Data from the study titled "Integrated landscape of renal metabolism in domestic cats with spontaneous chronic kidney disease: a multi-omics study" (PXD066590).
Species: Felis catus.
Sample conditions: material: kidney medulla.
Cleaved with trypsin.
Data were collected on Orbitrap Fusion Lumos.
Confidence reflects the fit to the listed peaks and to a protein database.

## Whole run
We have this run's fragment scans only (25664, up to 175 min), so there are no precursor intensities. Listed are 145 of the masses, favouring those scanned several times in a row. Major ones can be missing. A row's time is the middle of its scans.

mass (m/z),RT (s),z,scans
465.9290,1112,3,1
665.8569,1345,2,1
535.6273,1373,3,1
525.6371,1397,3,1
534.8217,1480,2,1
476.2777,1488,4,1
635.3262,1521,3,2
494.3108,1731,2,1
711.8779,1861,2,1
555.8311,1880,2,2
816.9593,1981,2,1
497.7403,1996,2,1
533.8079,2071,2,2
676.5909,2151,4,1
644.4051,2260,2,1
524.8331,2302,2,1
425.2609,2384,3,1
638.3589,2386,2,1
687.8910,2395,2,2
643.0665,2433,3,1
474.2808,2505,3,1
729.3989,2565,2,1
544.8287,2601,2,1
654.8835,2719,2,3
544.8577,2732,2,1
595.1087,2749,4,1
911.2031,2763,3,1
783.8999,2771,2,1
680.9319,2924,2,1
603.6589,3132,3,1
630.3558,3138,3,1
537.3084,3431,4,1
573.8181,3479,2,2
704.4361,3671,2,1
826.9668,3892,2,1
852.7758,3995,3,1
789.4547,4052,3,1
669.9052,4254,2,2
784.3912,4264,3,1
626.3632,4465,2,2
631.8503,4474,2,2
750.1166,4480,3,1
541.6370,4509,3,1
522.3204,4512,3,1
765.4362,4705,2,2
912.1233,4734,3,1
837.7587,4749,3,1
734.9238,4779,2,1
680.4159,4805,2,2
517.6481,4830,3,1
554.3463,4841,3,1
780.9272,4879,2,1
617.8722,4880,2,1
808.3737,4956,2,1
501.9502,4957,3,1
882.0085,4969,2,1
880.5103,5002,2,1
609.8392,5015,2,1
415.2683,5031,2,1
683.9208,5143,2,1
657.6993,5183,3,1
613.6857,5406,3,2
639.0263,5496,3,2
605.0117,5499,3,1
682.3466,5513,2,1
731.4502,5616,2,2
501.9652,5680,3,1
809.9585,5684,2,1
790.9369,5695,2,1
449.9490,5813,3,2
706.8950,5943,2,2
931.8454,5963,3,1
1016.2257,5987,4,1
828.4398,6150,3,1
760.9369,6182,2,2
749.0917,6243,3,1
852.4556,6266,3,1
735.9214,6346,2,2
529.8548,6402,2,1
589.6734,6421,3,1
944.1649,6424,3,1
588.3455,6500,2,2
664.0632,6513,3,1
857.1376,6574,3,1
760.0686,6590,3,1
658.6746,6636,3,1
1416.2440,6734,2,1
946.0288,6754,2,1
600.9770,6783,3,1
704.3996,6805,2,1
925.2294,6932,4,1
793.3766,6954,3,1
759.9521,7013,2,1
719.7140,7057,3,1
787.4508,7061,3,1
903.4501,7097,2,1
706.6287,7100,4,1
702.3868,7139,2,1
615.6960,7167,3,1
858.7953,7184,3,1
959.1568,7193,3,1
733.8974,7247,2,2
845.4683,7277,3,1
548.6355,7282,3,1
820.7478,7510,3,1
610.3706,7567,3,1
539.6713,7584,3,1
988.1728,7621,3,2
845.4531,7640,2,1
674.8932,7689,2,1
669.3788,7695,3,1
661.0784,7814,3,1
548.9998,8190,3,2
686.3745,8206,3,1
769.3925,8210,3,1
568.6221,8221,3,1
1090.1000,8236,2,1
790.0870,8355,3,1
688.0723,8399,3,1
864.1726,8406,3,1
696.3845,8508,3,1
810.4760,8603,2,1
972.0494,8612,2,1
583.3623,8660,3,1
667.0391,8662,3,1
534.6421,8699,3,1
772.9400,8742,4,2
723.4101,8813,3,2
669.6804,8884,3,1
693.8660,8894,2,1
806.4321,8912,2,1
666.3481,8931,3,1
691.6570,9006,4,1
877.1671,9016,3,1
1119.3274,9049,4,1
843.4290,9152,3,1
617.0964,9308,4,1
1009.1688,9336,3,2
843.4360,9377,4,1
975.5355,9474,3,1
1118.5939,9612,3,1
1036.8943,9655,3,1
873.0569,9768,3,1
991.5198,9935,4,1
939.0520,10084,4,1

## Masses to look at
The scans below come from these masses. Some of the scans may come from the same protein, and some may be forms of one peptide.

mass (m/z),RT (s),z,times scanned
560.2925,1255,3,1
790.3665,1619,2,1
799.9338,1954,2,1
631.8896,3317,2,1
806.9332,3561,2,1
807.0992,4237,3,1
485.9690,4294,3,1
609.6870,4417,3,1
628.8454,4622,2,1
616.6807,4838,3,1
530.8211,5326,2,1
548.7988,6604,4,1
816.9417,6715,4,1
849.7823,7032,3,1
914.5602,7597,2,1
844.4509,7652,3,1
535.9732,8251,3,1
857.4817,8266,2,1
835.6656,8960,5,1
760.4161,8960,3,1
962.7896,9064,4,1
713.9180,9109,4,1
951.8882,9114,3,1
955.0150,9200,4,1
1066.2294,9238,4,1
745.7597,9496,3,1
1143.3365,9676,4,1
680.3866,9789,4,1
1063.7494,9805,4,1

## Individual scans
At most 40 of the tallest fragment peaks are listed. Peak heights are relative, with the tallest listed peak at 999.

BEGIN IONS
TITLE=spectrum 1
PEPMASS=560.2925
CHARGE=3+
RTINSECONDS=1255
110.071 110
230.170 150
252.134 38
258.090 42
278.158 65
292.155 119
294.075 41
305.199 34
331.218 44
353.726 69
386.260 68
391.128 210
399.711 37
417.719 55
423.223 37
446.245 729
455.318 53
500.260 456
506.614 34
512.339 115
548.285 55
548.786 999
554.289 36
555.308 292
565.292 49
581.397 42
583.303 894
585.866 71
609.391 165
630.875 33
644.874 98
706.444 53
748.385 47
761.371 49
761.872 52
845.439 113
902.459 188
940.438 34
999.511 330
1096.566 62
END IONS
What each peak is:
294.08	y2 +C[Carbamidomethyl]D
391.13	y3 +P
748.39	y4 +K[TMT6plex]
845.44	y5 +P
423.22	y5^2+
902.46	y6 +G
999.51	y7 +P
500.26	y7^2+
1096.57	y8 +P
548.79	y8^2+
331.22	b1 +[TMT6plex]-T
446.25	b2 +D
583.30	b3 +H
292.16	b3^2+
417.72	b6^2+ +PPG
644.87	b8^2+ +PK[TMT6plex]
565.29	b3-H2O
555.31	a3
554.29	parent-H2O^3+
252.13	internal PPG
258.09	internal PC[Carbamidomethyl]
455.32	internal PK[TMT6plex]
512.34	internal GPK[TMT6plex]
609.39	internal PGPK[TMT6plex]
706.44	internal PPGPK[TMT6plex]
110.07	imm. H
230.17	intact tag
Top hit: [TMT6plex]-TDHPPGPK[TMT6plex]PC[Carbamidomethyl]D
Probability correct: 99%
Runners-up: nothing close

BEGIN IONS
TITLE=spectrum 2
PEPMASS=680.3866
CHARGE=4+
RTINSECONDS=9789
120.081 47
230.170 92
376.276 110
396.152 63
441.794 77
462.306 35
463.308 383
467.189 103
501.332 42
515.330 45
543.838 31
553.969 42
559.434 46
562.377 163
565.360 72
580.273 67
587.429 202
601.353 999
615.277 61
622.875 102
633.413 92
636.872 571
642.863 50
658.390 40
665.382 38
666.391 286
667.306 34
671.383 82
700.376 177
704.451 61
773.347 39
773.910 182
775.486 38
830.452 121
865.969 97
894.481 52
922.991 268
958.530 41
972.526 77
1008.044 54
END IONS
What each peak is:
376.28	y1 +K[TMT6plex]
463.31	y2 +S
562.38	y3 +V
633.41	y4 +A
704.45	y5 +A
775.49	y6 +A
396.15	b3 +[Acetyl]-TDH
467.19	b4 +A
580.27	b5 +L
667.31	b6 +S
642.86	b9^2+ +FLK[TMT6plex]
700.38	b10^2+ +D
773.91	b11^2+ +F
830.45	b12^2+ +L
553.97	b12^3+
865.97	b13^2+ +A
894.48	b14^2+ +G
922.99	b15^2+ +G
972.53	b16^2+ +V
1008.04	b17^2+ +A
120.08	imm. F
230.17	intact tag
Top hit: [Acetyl]-TDHALSFLK[TMT6plex]DFLAGGVAAAVSK[TMT6plex]
Probability correct: 99%
Runners-up: nothing close

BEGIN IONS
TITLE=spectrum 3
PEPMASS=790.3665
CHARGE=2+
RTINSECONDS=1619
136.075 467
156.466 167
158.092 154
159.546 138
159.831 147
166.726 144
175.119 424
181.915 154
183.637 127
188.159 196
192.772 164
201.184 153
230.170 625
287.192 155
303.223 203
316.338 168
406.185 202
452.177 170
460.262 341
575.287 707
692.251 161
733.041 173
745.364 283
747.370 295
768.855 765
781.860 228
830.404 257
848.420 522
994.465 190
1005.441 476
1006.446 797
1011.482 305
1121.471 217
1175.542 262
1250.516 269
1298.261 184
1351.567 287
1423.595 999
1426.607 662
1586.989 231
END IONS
What each peak is:
175.12	y1 +R
406.19	y3 +C[Carbamidomethyl]A
1005.44	y8
460.26	b2 +[TMT6plex]-TE
575.29	b3 +D
747.37	b5 +TA
848.42	b6 +T
1011.48	b7 +Y
158.09	y1-NH3
830.40	b6-H2O
303.22	a1
136.08	imm. Y
230.17	intact tag
Top hit: [TMT6plex]-TEDTATYYC[Carbamidomethyl]AR
Probability correct: 99%
Runners-up: nothing close

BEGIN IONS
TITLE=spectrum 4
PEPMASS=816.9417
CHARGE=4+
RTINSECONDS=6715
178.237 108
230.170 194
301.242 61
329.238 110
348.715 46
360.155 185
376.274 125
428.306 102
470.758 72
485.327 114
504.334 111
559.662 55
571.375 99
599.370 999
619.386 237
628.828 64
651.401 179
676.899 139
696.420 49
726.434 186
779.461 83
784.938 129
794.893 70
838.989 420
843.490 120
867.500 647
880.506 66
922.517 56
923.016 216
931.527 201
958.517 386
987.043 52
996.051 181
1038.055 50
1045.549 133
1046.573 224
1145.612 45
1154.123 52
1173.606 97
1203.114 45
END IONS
What each peak is:
376.27	y1 +K[TMT6plex]
504.33	y2 +Q
651.40	y3 +F
779.46	y4 +Q
880.51	y5 +T
619.39	y6^2+ +K[TMT6plex]
676.90	y7^2+ +D
726.43	y8^2+ +V
838.99	y10^2+ +PQ
559.66	y10^3+
867.50	y11^2+ +G
931.53	y12^2+ +Q
996.05	y13^2+ +E
1046.57	y14^2+ +T
1154.12	y16^2+ +SQ
329.24	b1 +[TMT6plex]-V
428.31	b2 +V
485.33	b3 +G
599.37	b4 +N
696.42	b5 +P
843.49	b6 +F
958.52	b7 +D
1045.55	b8 +S
1173.61	b9 +Q
922.52	y12-H2O^2+
923.02	y12-NH3^2+
987.04	y13-H2O^2+
1038.06	y14-NH3^2+
1145.61	y16-NH3^2+
1203.11	y17-NH3^2+
301.24	a1
571.38	a4
360.16	internal PFD
230.17	intact tag
Top hit: [TMT6plex]-VVGNPFDSQTEQGPQVDK[TMT6plex]TQFQK[TMT6plex]
Probability correct: 99%
Runners-up: nothing close

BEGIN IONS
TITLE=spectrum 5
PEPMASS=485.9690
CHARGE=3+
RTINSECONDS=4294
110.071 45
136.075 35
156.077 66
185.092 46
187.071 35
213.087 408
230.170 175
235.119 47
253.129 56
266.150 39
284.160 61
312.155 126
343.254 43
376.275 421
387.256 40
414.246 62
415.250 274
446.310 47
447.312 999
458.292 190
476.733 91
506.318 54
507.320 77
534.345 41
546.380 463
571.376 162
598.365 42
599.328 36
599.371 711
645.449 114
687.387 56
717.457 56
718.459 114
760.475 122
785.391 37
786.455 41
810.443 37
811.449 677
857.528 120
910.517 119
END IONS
What each peak is:
376.28	y1 +K[TMT6plex]
447.31	y2 +A
546.38	y3 +V
645.45	y4 +V
760.48	y5 +D
857.53	y6 +P
415.25	b2 +[TMT6plex]-GQ
599.37	b4 +AL
811.45	b6 +PD
910.52	b7 +V
387.26	a2
458.29	a3
571.38	a4
185.09	internal PD-CO
213.09	internal PD
312.16	internal PDV
230.17	intact tag
Top hit: [TMT6plex]-GQALPDVVAK[TMT6plex]
Probability correct: 99%
Runners-up: nothing close

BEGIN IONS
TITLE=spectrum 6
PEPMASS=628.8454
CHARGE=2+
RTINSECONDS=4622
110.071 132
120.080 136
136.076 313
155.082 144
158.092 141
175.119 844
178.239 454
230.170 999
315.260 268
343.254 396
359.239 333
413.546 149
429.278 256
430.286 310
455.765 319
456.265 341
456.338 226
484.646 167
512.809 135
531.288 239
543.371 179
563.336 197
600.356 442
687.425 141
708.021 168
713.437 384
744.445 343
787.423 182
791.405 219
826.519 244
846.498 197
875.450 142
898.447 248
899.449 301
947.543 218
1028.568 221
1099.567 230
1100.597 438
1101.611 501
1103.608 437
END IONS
What each peak is:
175.12	y1 +R
359.24	y3 +AL
531.29	y5 +GD
343.25	b1 +[TMT6plex]-L
563.34	b3 +GY
898.45	b6 +YGD
158.09	y1-NH3
315.26	a1
136.08	imm. Y
230.17	intact tag
Top hit: [TMT6plex]-LGYYGDALR
Probability correct: 95%
Runners-up: nothing close

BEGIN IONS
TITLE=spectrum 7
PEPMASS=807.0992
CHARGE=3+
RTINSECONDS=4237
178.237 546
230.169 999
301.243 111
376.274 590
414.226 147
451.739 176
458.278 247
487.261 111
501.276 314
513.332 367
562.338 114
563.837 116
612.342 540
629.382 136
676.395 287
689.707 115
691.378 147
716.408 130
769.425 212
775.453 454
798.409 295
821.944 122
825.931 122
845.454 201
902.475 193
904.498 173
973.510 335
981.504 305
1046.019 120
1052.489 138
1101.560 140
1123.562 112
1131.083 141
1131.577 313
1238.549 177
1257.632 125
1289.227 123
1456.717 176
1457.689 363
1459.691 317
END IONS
What each peak is:
501.28	y5
825.93	y14^2+
981.50	y17^2+ +PVD
1046.02	y18^2+ +E
458.28	b2 +[TMT6plex]-VE
769.43	b5 +PVD
821.94	b12^2+
301.24	a1
230.17	intact tag
Top hit: [TMT6plex]-VEPVDASGTEK[TMT6plex]AFEPATGR
Probability correct: 90%
Runners-up: nothing close
Apparently also in the isolation window: [TMT6plex]-AIGSASEGAQSSLQEVYHK[TMT6plex]/3 at m/z 807.43, with y1 376.27, y2 513.33, b5 629.38, y3 676.40, b6 716.41, b7 845.45, b8 902.48, y5 904.50, b9 973.51, b10 1101.56

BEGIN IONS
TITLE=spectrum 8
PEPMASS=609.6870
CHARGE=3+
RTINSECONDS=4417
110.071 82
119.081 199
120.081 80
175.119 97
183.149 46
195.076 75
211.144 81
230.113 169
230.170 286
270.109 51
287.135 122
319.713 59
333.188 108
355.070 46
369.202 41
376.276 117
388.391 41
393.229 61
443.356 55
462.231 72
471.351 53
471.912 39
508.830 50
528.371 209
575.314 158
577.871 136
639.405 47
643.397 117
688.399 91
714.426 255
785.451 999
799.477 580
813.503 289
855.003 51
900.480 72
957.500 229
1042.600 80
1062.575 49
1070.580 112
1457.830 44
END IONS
What each peak is:
175.12	y1 +R
333.19	y3 +GT
462.23	y4 +E
575.31	y5 +L
688.40	y6 +L
785.45	y7 +P
393.23	y7^2+
900.48	y8 +D
957.50	y9 +G
1070.58	y10 +I
714.43	y11^2+ +K[TMT6plex]
799.48	y13^2+ +GI
230.11	b2 +TQ
287.14	b3 +G
1042.60	b8
270.11	b3-NH3
183.15	internal PL-CO
211.14	internal PL
443.36	internal IK[TMT6plex]-CO
471.35	internal IK[TMT6plex]
528.37	internal GIK[TMT6plex]
643.40	internal K[TMT6plex]IGD
230.17	intact tag
Top hit: TQGIK[TMT6plex]IGDPLLEGTR
Probability correct: 99%
Runners-up: nothing close

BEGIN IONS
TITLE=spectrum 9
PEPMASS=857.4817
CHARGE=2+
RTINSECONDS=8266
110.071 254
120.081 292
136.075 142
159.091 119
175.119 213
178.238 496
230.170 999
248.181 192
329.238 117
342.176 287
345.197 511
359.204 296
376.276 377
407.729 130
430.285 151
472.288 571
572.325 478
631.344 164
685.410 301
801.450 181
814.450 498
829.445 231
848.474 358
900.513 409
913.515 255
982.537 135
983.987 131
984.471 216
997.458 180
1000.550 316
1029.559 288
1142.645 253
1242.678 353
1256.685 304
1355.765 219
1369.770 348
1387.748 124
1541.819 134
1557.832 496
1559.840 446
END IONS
What each peak is:
175.12	y1 +R
359.20	y3 +PS
472.29	y4 +L
801.45	y7 +SIE
900.51	y8 +V
1029.56	y9 +E
1142.65	y10 +L
1256.69	y11 +N
1369.77	y12 +L
345.20	b1 +[TMT6plex]-D
572.33	b3 +LN
685.41	b4 +L
814.45	b5 +E
913.52	b6 +V
1000.55	b7 +S
1242.68	b9 +IE
1355.77	b10 +L
342.18	y3-NH3
982.54	b7-H2O
430.29	a2
848.47	parent-H2O^2+
230.17	intact tag
Top hit: [TMT6plex]-DLNLEVSIELPSR
Probability correct: 99%
Runners-up: nothing close

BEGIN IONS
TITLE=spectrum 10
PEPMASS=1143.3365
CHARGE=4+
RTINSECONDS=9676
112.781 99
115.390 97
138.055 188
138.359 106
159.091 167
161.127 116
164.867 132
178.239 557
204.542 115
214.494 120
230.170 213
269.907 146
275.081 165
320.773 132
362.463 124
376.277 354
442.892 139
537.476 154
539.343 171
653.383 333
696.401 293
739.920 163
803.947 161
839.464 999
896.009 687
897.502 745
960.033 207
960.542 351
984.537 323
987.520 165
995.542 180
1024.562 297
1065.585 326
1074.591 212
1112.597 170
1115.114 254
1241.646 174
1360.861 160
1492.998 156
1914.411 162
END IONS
What each peak is:
376.28	y1 +K[TMT6plex]
539.34	y2 +Y
653.38	y4 +GG
897.50	y6 +PF
984.54	y7 +S
1112.60	y8 +Q
696.40	b8^2+
739.92	b9^2+ +S
803.95	b10^2+ +Q
839.46	b11^2+ +A
896.01	b12^2+ +L
960.03	b13^2+ +Q
1074.59	b16^2+ +AGT
1065.59	b16-H2O^2+
1115.11	b17-H2O^2+
275.08	internal NC[Carbamidomethyl]
159.09	imm. W
230.17	intact tag
960.54	b13^2+ isotope
Top hit: [TMT6plex]-DLDK[TMT6plex]ANYLSQALQAGTVWVNC[Carbamidomethyl]YDVFGAQSPFGGYK[TMT6plex]
Probability correct: 90%
Runners-up: nothing close

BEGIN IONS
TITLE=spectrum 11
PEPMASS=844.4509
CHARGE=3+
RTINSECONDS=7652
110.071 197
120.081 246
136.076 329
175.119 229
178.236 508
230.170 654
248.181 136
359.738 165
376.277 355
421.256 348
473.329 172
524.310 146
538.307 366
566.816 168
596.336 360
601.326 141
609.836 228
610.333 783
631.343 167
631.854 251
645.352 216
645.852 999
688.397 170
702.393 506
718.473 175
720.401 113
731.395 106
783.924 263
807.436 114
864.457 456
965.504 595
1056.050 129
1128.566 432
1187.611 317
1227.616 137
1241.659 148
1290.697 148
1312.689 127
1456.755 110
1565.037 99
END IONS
What each peak is:
175.12	y1 +R
421.26	y3 +FV
720.40	y6 +ALD
807.44	y7 +S
864.46	y8 +G
965.50	y9 +T
1128.57	y10 +Y
1241.66	y11 +L
1312.69	y12 +A
1456.76	y14 +GS
718.47	b2 +[TMT6plex]-MK[TMT6plex]
359.74	b2^2+
538.31	b5^2+ +PME
566.82	b6^2+ +G
610.33	b7^2+ +S
1290.70	b8 +A
645.85	b8^2+
702.39	b9^2+ +L
783.92	b10^2+ +Y
1056.05	b16^2+
601.33	b7-H2O^2+
120.08	imm. F
136.08	imm. Y
230.17	intact tag
Top hit: [TMT6plex]-MK[TMT6plex]PMEGSALYTGSALDFVR
Probability correct: 99%
Runners-up: nothing close

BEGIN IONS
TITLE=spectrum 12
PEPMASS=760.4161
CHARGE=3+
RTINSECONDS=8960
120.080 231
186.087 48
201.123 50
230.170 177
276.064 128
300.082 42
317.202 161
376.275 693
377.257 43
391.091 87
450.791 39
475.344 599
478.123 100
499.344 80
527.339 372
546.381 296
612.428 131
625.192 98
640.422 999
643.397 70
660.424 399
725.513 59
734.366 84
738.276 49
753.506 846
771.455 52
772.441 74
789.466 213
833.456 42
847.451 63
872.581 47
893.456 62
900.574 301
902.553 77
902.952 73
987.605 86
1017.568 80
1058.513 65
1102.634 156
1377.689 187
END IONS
What each peak is:
376.28	y1 +K[TMT6plex]
475.34	y2 +V
546.38	y3 +A
660.42	y4 +N
789.47	y5 +E
902.55	y6 +L
1017.57	y7 +D
317.20	b1 +[TMT6plex]-S
527.34	b3 +PL
640.42	b4 +I
753.51	b5 +I
900.57	b6 +F
987.61	b7 +S
1102.63	b8 +D
1377.69	b10 +C[Carbamidomethyl]D
643.40	y4-NH3
771.46	y5-H2O
772.44	y5-NH3
499.34	a3
612.43	a4
725.51	a5
872.58	a6
186.09	internal NA
276.06	internal DC[Carbamidomethyl]
391.09	internal DC[Carbamidomethyl]D
478.12	internal SDC[Carbamidomethyl]D
120.08	imm. F
230.17	intact tag
Top hit: [TMT6plex]-SPLIIFSDC[Carbamidomethyl]DLENAVK[TMT6plex]
Probability correct: 99%
Runners-up: nothing close

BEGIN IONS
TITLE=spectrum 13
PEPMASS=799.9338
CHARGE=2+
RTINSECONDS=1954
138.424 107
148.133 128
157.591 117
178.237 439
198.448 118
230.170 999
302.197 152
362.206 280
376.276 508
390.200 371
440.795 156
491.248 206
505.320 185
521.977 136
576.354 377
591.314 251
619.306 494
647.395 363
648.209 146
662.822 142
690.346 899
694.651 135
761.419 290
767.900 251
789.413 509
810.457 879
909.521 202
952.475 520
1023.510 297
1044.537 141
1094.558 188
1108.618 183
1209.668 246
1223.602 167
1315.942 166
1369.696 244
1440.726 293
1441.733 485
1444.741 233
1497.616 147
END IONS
What each peak is:
376.28	y1 +K[TMT6plex]
505.32	y2 +E
576.35	y3 +A
647.40	y4 +A
810.46	y5 +Y
909.52	y6 +V
1108.62	y8 +QA
1209.67	y9 +T
390.20	b1 +[TMT6plex]-C[Carbamidomethyl]
491.25	b2 +T
619.31	b3 +Q
690.35	b4 +A
789.41	b5 +V
952.48	b6 +Y
1023.51	b7 +A
1094.56	b8 +A
1223.60	b9 +E
362.21	a1
591.31	a3
761.42	a5
230.17	intact tag
Top hit: [TMT6plex]-C[Carbamidomethyl]TQAVYAAEK[TMT6plex]
Probability correct: 99%
Runners-up: nothing close

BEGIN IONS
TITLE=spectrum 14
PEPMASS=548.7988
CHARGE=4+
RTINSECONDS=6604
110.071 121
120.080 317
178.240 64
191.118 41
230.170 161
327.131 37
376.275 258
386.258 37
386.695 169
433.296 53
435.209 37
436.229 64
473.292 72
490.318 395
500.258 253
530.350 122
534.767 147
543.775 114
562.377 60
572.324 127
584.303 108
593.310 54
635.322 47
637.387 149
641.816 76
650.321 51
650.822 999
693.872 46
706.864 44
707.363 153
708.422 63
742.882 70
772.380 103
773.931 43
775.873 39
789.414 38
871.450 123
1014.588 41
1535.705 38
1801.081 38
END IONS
What each peak is: none made
Top hit: no peptide assigned

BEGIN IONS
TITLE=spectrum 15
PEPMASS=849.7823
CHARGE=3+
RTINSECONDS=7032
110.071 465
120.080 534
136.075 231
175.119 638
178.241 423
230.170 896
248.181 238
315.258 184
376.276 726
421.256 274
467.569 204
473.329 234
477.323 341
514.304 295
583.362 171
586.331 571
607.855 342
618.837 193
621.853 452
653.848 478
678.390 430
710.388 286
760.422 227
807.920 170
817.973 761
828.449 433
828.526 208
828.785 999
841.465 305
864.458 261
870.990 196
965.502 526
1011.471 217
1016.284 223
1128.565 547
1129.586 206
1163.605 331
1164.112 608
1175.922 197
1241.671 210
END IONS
What each peak is:
175.12	y1 +R
421.26	y3 +FV
864.46	y8
965.50	y9 +T
1128.57	y10 +Y
653.85	b8^2+
710.39	b9^2+ +L
828.45	parent-CH4SO^3+
120.08	imm. F
136.08	imm. Y
230.17	intact tag
828.79	parent-CH4SO^3+ isotope
Top hit: [TMT6plex]-MK[TMT6plex]PM[Oxidation]EGSALYTGSALDFVR
Probability correct: 45%
Runners-up: [TMT6plex]-M[Oxidation]K[TMT6plex]PMEGSALYTGSALDFVR, 40%
The peaks do not settle the modification site.

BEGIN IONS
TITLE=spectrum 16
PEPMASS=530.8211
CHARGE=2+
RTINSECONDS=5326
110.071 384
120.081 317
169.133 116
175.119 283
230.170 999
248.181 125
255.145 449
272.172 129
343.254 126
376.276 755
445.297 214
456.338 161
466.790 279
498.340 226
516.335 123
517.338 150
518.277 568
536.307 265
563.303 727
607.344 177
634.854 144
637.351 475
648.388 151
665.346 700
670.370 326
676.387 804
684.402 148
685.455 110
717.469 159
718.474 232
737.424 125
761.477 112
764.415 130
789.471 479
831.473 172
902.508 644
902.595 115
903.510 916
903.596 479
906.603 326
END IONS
What each peak is:
175.12	y1 +R
272.17	y2 +P
498.34	y4 +LL
563.30	b3 +[TMT6plex]-ADF
676.39	b4 +L
789.47	b5 +L
255.15	y2-NH3
648.39	a4
761.48	a5
120.08	imm. F
230.17	intact tag
Top hit: [TMT6plex]-ADFLLPR
Probability correct: 30%
Runners-up: none of these, 70%

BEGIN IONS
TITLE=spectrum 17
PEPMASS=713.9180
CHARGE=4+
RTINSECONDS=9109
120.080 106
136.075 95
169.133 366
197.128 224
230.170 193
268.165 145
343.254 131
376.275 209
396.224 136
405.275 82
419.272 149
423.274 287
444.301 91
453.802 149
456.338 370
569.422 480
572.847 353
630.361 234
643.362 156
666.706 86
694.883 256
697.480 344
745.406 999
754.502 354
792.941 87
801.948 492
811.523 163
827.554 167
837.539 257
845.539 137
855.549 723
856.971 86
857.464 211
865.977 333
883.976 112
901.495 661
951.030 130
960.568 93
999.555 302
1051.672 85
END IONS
What each peak is:
376.28	y1 +K[TMT6plex]
845.54	y5
423.27	y5^2+
960.57	y6 +D
572.85	y8^2+ +AI
630.36	y9^2+ +D
694.88	y10^2+ +E
745.41	y11^2+ +T
801.95	y12^2+ +L
865.98	y13^2+ +Q
901.50	y14^2+ +A
951.03	y15^2+ +V
999.56	y16^2+ +P
666.71	y16^3+
343.25	b1 +[TMT6plex]-I
456.34	b2 +L
569.42	b3 +L
697.48	b4 +Q
754.50	b5 +G
855.55	b6 +T
1051.67	b8 +PV
792.94	y12-H2O^2+
856.97	y13-H2O^2+
857.46	y13-NH3^2+
837.54	b6-H2O
827.55	a6
169.13	internal PV-CO
197.13	internal PV
268.17	internal PVA
396.22	internal PVAQ
230.17	intact tag
Top hit: [TMT6plex]-ILLQGTPVAQLTEDAIDAERLK[TMT6plex]
Probability correct: 99%
Runners-up: nothing close

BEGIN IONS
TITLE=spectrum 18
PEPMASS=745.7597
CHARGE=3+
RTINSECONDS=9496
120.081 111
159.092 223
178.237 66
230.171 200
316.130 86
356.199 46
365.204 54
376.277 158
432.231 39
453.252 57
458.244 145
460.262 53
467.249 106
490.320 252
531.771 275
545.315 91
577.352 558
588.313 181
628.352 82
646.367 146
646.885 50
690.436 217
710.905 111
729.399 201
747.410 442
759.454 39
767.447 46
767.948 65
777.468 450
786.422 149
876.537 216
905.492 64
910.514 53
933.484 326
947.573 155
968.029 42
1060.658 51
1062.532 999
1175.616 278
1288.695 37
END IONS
What each peak is:
376.28	y1 +K[TMT6plex]
490.32	y2 +N
577.35	y3 +S
690.44	y4 +L
777.47	y5 +S
876.54	y6 +V
947.57	y7 +A
1060.66	y8 +L
432.23	b2 +[TMT6plex]-DS
545.32	b3 +I
646.37	b4 +T
747.41	b5 +T
933.48	b6 +W
1062.53	b7 +E
1175.62	b8 +I
1288.70	b9 +L
759.45	y5-H2O
628.35	b4-H2O
729.40	b5-H2O
905.49	a6
316.13	internal WE
159.09	imm. W
230.17	intact tag
Top hit: [TMT6plex]-DSITTWEILAVSLSNK[TMT6plex]
Probability correct: 99%
Runners-up: nothing close

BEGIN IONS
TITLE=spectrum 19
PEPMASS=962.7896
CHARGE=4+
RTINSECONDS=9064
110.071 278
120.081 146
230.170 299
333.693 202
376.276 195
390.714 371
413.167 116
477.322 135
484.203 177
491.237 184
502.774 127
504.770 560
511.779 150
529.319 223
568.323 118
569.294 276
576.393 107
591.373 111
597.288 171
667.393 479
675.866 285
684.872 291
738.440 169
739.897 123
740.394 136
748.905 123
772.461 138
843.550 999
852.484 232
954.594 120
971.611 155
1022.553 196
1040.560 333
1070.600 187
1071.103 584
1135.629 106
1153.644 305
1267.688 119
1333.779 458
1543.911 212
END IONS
What each peak is:
376.28	y1 +K[TMT6plex]
477.32	y2 +T
576.39	y3 +V
843.55	y6 +PGI
971.61	y7 +Q
1333.78	y11
667.39	y11^2+
1543.91	y13 +PI
772.46	y13^2+
1070.60	y19^2+
1135.63	y31^3+
591.37	b3 +[TMT6plex]-LTF
738.44	b4 +F
852.48	b5 +N
1040.56	b7 +ST
1153.64	b8 +L
1267.69	b9 +N
1022.55	b7-H2O
413.17	internal PEGE
484.20	internal PEGEA
491.24	internal PGAHQ
597.29	internal PEGEAL
110.07	imm. H
120.08	imm. F
230.17	intact tag
Top hit: [TMT6plex]-LTFFNSTLNTAGLVPEGEALPIPGAHQPGIVTK[TMT6plex]
Probability correct: 90%
Runners-up: nothing close

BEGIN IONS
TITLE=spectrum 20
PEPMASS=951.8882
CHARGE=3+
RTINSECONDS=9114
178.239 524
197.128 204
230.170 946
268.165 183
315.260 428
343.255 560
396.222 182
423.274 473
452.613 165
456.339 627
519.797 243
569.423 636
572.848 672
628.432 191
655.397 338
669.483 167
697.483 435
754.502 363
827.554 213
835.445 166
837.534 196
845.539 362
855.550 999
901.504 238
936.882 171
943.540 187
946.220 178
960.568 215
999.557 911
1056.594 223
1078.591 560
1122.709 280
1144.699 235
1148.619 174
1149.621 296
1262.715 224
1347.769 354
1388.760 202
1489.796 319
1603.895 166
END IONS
What each peak is:
845.54	y5
423.27	y5^2+
960.57	y6 +D
1144.70	y8 +AI
572.85	y8^2+
1388.76	y10 +ED
1489.80	y11 +T
901.50	y14^2+ +AQL
999.56	y16^2+ +PV
1078.59	y18^2+ +GT
343.26	b1 +[TMT6plex]-I
456.34	b2 +L
569.42	b3 +L
697.48	b4 +Q
754.50	b5 +G
855.55	b6 +T
1122.71	b9 +PVA
628.43	y3-NH3
943.54	y6-NH3
837.53	b6-H2O
315.26	a1
669.48	a4
827.55	a6
197.13	internal PV
268.17	internal PVA
396.22	internal PVAQ
230.17	intact tag
Top hit: [TMT6plex]-ILLQGTPVAQLTEDAIDAERLK[TMT6plex] isolated at M+1
Probability correct: 99%
Runners-up: nothing close

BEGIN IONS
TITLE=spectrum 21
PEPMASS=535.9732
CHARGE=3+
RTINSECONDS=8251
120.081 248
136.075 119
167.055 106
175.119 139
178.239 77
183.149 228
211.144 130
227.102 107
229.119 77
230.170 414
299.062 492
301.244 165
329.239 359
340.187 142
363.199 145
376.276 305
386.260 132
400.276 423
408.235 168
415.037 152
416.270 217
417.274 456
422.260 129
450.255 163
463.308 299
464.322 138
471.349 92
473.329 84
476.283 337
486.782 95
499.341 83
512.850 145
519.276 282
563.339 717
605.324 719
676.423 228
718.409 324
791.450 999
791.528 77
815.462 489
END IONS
What each peak is:
175.12	y1 +R
363.20	y3 +ST
476.28	y4 +L
605.32	y5 +E
718.41	y6 +L
815.46	y7 +P
408.24	y7^2+
329.24	b1 +[TMT6plex]-V
400.28	b2 +A
563.34	b3 +Y
676.42	b4 +L
791.45	b5 +D
301.24	a1
183.15	internal PL-CO
211.14	internal PL
229.12	internal LD
340.19	internal PLE
136.08	imm. Y
230.17	intact tag
Top hit: [TMT6plex]-VAYLDPLELSTR
Probability correct: 99%
Runners-up: nothing close

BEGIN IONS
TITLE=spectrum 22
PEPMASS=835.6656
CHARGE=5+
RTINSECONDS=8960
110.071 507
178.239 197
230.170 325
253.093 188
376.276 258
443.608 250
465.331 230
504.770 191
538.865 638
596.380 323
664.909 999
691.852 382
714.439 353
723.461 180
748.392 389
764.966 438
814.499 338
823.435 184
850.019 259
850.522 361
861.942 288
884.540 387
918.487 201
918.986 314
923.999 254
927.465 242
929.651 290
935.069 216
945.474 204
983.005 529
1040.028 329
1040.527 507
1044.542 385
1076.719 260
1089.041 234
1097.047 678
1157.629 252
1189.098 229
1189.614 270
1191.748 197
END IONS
What each peak is:
376.28	y1 +K[TMT6plex]
929.65	y4 +PVK[TMT6plex]
465.33	y4^2+
1076.72	y5 +F
538.87	y5^2+
1191.75	y6 +D
596.38	y6^2+
664.91	y7^2+ +H
443.61	y7^3+
714.44	y8^2+ +V
764.97	y9^2+ +T
814.50	y10^2+ +V
850.02	y11^2+ +A
935.07	y13^2+ +AV
945.47	b6
1044.54	b7 +V
1157.63	b8 +L
861.94	b13^2+
918.49	b14^2+ +L
983.01	b15^2+ +E
1040.03	b16^2+ +N
1097.05	b17^2+ +N
1189.10	b19^2+ +IA
927.47	b6-H2O
253.09	internal HD
110.07	imm. H
230.17	intact tag
850.52	y11^2+ isotope
918.99	b14^2+ isotope
1040.53	b16^2+ isotope
Top hit: [TMT6plex]-LENEETVLLEAHDLENNIAVAVTVHDFPVK[TMT6plex]K[TMT6plex]
Probability correct: 99%
Runners-up: nothing close

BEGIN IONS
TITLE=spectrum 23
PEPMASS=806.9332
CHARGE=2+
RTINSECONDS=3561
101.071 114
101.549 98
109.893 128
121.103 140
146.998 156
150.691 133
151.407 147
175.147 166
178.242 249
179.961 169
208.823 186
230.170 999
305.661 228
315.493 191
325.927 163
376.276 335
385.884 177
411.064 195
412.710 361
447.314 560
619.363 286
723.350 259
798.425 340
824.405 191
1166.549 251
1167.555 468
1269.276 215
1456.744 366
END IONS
What each peak is:
376.28	y1 +K[TMT6plex]
447.31	y2 +A
619.36	y4 +GD
723.35	b5
824.41	b6 +T
1166.55	b10
798.43	parent-NH3^2+
230.17	intact tag
Top hit: [TMT6plex]-GSFSDTGLGDAK[TMT6plex]
Probability correct: 90%
Runners-up: nothing close

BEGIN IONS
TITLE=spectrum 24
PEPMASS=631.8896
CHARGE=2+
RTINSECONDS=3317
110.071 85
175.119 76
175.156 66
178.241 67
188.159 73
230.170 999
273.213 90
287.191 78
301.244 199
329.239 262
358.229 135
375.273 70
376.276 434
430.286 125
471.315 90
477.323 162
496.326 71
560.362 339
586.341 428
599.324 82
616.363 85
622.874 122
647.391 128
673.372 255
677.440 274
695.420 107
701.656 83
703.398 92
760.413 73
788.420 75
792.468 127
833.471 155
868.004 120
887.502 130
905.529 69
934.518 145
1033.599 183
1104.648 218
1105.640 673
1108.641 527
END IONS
What each peak is:
376.28	y1 +K[TMT6plex]
477.32	y2 +T
677.44	y4 +SI
792.47	y5 +D
287.19	b1 +[TMT6plex]-G
358.23	b2 +A
471.32	b3 +L
586.34	b4 +D
673.37	b5 +S
887.50	b7 +IT
230.17	intact tag
Top hit: [TMT6plex]-GALDSITK[TMT6plex]
Probability correct: 99%
Runners-up: nothing close

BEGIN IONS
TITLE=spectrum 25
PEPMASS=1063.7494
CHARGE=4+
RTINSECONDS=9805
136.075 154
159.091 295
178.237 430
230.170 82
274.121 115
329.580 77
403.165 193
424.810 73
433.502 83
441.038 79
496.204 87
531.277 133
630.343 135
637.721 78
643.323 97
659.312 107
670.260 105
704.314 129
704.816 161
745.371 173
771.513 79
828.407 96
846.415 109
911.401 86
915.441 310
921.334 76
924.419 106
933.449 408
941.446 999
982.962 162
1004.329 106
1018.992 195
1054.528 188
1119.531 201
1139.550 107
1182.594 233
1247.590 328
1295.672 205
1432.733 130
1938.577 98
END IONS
What each peak is:
643.32	y5
941.45	y9
1054.53	y10 +L
1182.59	y11 +Q
1295.67	y12 +I
1432.73	y13 +H
982.96	y19^2+
531.28	b2 +[TMT6plex]-WD
630.34	b3 +V
745.37	b4 +D
846.42	b5 +T
933.45	b6 +S
1119.53	b7 +W
1247.59	b8 +Q
924.42	y9-NH3
828.41	b5-H2O
915.44	b6-H2O
274.12	internal C[Carbamidomethyl]L
403.17	internal C[Carbamidomethyl]LE
136.08	imm. Y
159.09	imm. W
230.17	intact tag
Top hit: [TMT6plex]-WDVDTSWQC[Carbamidomethyl]LEYYAGLAGSMAGEHIQLPGGSFGYTR
Probability correct: 90%
Runners-up: nothing close

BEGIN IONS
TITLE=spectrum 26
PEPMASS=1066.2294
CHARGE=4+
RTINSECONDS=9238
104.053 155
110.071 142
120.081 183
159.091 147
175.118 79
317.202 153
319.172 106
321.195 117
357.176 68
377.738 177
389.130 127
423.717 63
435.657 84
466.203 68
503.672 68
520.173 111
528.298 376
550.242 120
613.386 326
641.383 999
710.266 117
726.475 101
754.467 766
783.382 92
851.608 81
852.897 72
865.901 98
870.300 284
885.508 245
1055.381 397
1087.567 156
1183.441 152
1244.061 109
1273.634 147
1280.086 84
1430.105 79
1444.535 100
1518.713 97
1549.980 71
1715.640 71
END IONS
What each peak is:
175.12	y1 +R
319.17	y3 +GS
550.24	y5 +C[Carbamidomethyl]A
710.27	y6 +C[Carbamidomethyl]
870.30	y7 +C[Carbamidomethyl]
435.66	y7^2+
1055.38	y9 +GQ
1183.44	y10 +Q
317.20	b1 +[TMT6plex]-S
528.30	b3 +PN
641.38	b4 +I
754.47	b5 +I
885.51	b6 +M
1087.57	b8 +SD
1273.63	b10 +AD
1518.71	b12 +MN
613.39	a4
726.48	a5
357.18	internal VEQ
389.13	internal SDAD
466.20	internal EQAH
104.05	imm. M
110.07	imm. H
120.08	imm. F
159.09	imm. W
Top hit: [TMT6plex]-SPNIIMSDADMNWAVEQAHFALFFNQGQC[Carbamidomethyl]C[Carbamidomethyl]C[Carbamidomethyl]AGSR
Probability correct: 99%
Runners-up: nothing close

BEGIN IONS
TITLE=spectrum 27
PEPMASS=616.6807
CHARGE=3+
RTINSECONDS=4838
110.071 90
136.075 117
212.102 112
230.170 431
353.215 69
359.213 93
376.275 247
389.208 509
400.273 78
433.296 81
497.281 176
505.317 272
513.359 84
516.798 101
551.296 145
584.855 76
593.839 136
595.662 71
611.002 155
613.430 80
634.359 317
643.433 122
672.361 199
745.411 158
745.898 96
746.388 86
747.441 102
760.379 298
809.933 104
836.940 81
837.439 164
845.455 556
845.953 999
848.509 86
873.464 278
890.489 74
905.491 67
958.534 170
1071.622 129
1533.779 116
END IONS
What each peak is:
376.28	y1 +K[TMT6plex]
505.32	y2 +E
634.36	y3 +E
747.44	y4 +I
958.53	y6 +PN
1071.62	y7 +L
745.41	y10^2+ +FRD
497.28	y10^3+
359.21	b1 +[TMT6plex]-E
389.21	b4^2+ +FRD
890.49	b5 +L
551.30	b7^2+ +PN
672.36	b9^2+ +IE
760.38	b4-NH3
873.46	b5-NH3
611.00	parent-NH3^3+
212.10	internal PN
230.17	intact tag
Top hit: [TMT6plex]-EFRDLPNIEEK[TMT6plex]
Probability correct: 99%
Runners-up: nothing close

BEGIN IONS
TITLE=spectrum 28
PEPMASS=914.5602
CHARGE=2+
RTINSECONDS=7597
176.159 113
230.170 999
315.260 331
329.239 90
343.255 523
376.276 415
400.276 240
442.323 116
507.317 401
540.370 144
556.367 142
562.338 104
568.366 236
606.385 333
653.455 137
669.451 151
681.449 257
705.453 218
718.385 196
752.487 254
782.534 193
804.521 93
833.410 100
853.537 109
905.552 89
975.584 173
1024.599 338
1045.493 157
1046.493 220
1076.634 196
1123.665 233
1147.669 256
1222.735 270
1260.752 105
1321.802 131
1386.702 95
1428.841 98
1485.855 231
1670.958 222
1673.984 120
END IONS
What each peak is:
376.28	y1 +K[TMT6plex]
507.32	y2 +M
606.39	y3 +V
705.45	y4 +V
804.52	y5 +V
975.58	y7 +GN
1076.63	y8 +T
1147.67	y9 +A
1260.75	y10 +L
1428.84	y12 +PA
1485.86	y13 +G
343.26	b1 +[TMT6plex]-L
400.28	b2 +G
568.37	b4 +PA
681.45	b5 +L
752.49	b6 +A
853.54	b7 +T
1024.60	b9 +GN
1123.67	b10 +V
1222.74	b11 +V
1321.80	b12 +V
315.26	a1
540.37	a4
653.46	a5
905.55	parent-H2O^2+
230.17	intact tag
Top hit: [TMT6plex]-LGPALATGNVVVMK[TMT6plex]
Probability correct: 99%
Runners-up: nothing close

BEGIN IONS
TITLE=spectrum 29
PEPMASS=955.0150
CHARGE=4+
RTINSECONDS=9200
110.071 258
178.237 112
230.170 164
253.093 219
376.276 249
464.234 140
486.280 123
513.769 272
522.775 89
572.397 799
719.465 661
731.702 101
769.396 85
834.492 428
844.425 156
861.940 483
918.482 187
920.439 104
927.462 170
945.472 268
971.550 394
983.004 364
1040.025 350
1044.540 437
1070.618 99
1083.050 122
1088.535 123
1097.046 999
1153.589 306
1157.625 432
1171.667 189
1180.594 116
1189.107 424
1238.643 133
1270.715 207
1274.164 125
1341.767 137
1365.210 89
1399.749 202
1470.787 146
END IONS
Compared with scan 22, this peptide measures about 357.26 Da lighter. The peaks in common include scan 22's b8, b13^2+, b14^2+, b15^2+, b16^2+, b17^2+, b19^2+ and y1. Shifted by that mass, divided by the ion's charge: scan 22's y4 to 572.40 (y3 here), y5 to 719.47 (y4 here), y6 to 834.49 (y5 here), y7^2+ to 486.28 (y6^2+ here).
What each peak is:
376.28	y1 +K[TMT6plex]
572.40	y3 +PV
719.47	y4 +F
834.49	y5 +D
971.55	y6 +H
486.28	y6^2+
1070.62	y7 +V
1171.67	y8 +T
1341.77	y10 +AV
844.43	b5
945.47	b6 +T
1044.54	b7 +V
1157.63	b8 +L
1270.72	b9 +L
1399.75	b10 +E
1470.79	b11 +A
861.94	b13^2+ +HD
918.48	b14^2+ +L
983.00	b15^2+ +E
1040.03	b16^2+ +N
1097.05	b17^2+ +N
1153.59	b18^2+ +I
1189.11	b19^2+ +A
1238.64	b20^2+ +V
1274.16	b21^2+ +A
927.46	b6-H2O
1088.54	b17-NH3^2+
1180.59	b19-NH3^2+
1365.21	b23-H2O^2+
253.09	internal HD
110.07	imm. H
230.17	intact tag
Top hit: [TMT6plex]-LENEETVLLEAHDLENNIAVAVTVHDFPVK[TMT6plex]
Probability correct: 99%
Runners-up: nothing close

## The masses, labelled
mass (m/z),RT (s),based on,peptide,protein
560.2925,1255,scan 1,[TMT6plex]-TDHPPGPK[TMT6plex]PC[Carbamidomethyl]D,Ig-like domain-containing protein (A0ABI7Y1J8)
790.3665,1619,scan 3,[TMT6plex]-TEDTATYYC[Carbamidomethyl]AR,a variant or close relative of Ig-like domain-containing protein (A0ABI7Y1J8)
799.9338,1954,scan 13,[TMT6plex]-C[Carbamidomethyl]TQAVYAAEK[TMT6plex],CSRP1
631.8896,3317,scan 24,[TMT6plex]-GALDSITK[TMT6plex],LAMB1
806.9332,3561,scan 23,[TMT6plex]-GSFSDTGLGDAK[TMT6plex],THRAP3
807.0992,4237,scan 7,[TMT6plex]-VEPVDASGTEK[TMT6plex]AFEPATGR,ALDH9A1
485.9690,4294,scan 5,[TMT6plex]-GQALPDVVAK[TMT6plex],ALDH1L1
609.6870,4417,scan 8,TQGIK[TMT6plex]IGDPLLEGTR,ALDH9A1
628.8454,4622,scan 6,[TMT6plex]-LGYYGDALR,LAMB1
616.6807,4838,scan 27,[TMT6plex]-EFRDLPNIEEK[TMT6plex],COL6A3
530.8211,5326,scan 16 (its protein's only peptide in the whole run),[TMT6plex]-ADFLLPR (only a guess),"SCN5A, if the peptide is right (rests on one peptide)"
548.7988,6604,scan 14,unlabelled,-
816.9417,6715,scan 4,[TMT6plex]-VVGNPFDSQTEQGPQVDK[TMT6plex]TQFQK[TMT6plex],ALDH2
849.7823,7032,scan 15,[TMT6plex]-MK[TMT6plex]PM[Oxidation]EGSALYTGSALDFVR (site uncertain),COL6A3
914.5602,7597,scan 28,[TMT6plex]-LGPALATGNVVVMK[TMT6plex],ALDH2
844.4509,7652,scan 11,[TMT6plex]-MK[TMT6plex]PMEGSALYTGSALDFVR,COL6A3
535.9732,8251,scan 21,[TMT6plex]-VAYLDPLELSTR,BCAM
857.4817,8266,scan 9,[TMT6plex]-DLNLEVSIELPSR,Complement C3 (A0ABI8ASK7)
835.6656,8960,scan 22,[TMT6plex]-LENEETVLLEAHDLENNIAVAVTVHDFPVK[TMT6plex]K[TMT6plex],Complement C3 (A0ABI8ASK7)
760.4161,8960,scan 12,[TMT6plex]-SPLIIFSDC[Carbamidomethyl]DLENAVK[TMT6plex],ALDH9A1
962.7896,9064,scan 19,[TMT6plex]-LTFFNSTLNTAGLVPEGEALPIPGAHQPGIVTK[TMT6plex],ALDH1L1
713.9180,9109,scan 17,[TMT6plex]-ILLQGTPVAQLTEDAIDAERLK[TMT6plex],Complement C3 (A0ABI8ASK7)
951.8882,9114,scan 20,[TMT6plex]-ILLQGTPVAQLTEDAIDAERLK[TMT6plex] isolated at M+1,Complement C3 (A0ABI8ASK7)
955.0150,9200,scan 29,[TMT6plex]-LENEETVLLEAHDLENNIAVAVTVHDFPVK[TMT6plex],Complement C3 (A0ABI8ASK7)
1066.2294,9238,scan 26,[TMT6plex]-SPNIIMSDADMNWAVEQAHFALFFNQGQC[Carbamidomethyl]C[Carbamidomethyl]C[Carbamidomethyl]AGSR,ALDH2
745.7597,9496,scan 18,[TMT6plex]-DSITTWEILAVSLSNK[TMT6plex],Complement C3 (A0ABI8ASK7)
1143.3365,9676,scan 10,[TMT6plex]-DLDK[TMT6plex]ANYLSQALQAGTVWVNC[Carbamidomethyl]YDVFGAQSPFGGYK[TMT6plex],ALDH2
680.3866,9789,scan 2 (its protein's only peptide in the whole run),[Acetyl]-TDHALSFLK[TMT6plex]DFLAGGVAAAVSK[TMT6plex],SLC25A4 (rests on one peptide)
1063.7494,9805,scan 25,[TMT6plex]-WDVDTSWQC[Carbamidomethyl]LEYYAGLAGSMAGEHIQLPGGSFGYTR,ALDH9A1

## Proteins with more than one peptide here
- Scans 1 and 3: 2 peptides of Ig-like domain-containing protein (A0ABI7Y1J8) or of its close relatives.
- Scans 4, 10, 26 and 28: 4 peptides of Aldehyde dehydrogenase domain-containing protein (ALDH2, A0ABI8ADG5). These scans cover residues 196-209, 290-324, 347-369 and 452-486 of its 596 residues.
- Scans 5 and 19: 2 peptides of 10-formyltetrahydrofolate dehydrogenase (ALDH1L1, A0ABI7XFW3). These scans cover residues 63-72 and 242-274 of its 902 residues.
- Scans 6 and 24: 2 peptides of Laminin subunit beta 1 (LAMB1, A0ABI7X5Y1). These scans cover residues 1014-1022 and 1316-1323 of its 1786 residues.
- Scans 7, 8, 12 and 25: 4 peptides of Aldehyde dehydrogenase domain-containing protein (ALDH9A1, A0ABI7W1M2). These scans cover residues 44-62, 132-167, 283-298 and 336-350 of its 518 residues.
- Scans 9, 17, 18, 20, 22 and 29: 5 peptides of Complement C3 (C3, A0ABI8ASK7). These scans cover residues 37-67, 798-813, 981-1002 and 1369-1381 of its 1741 residues.
- Scans 11, 15 and 27: 2 peptides of Collagen type VI alpha 3 chain (COL6A3, A0ABI7X184). These scans cover residues 309-327 and 1392-1402 of its 2972 residues.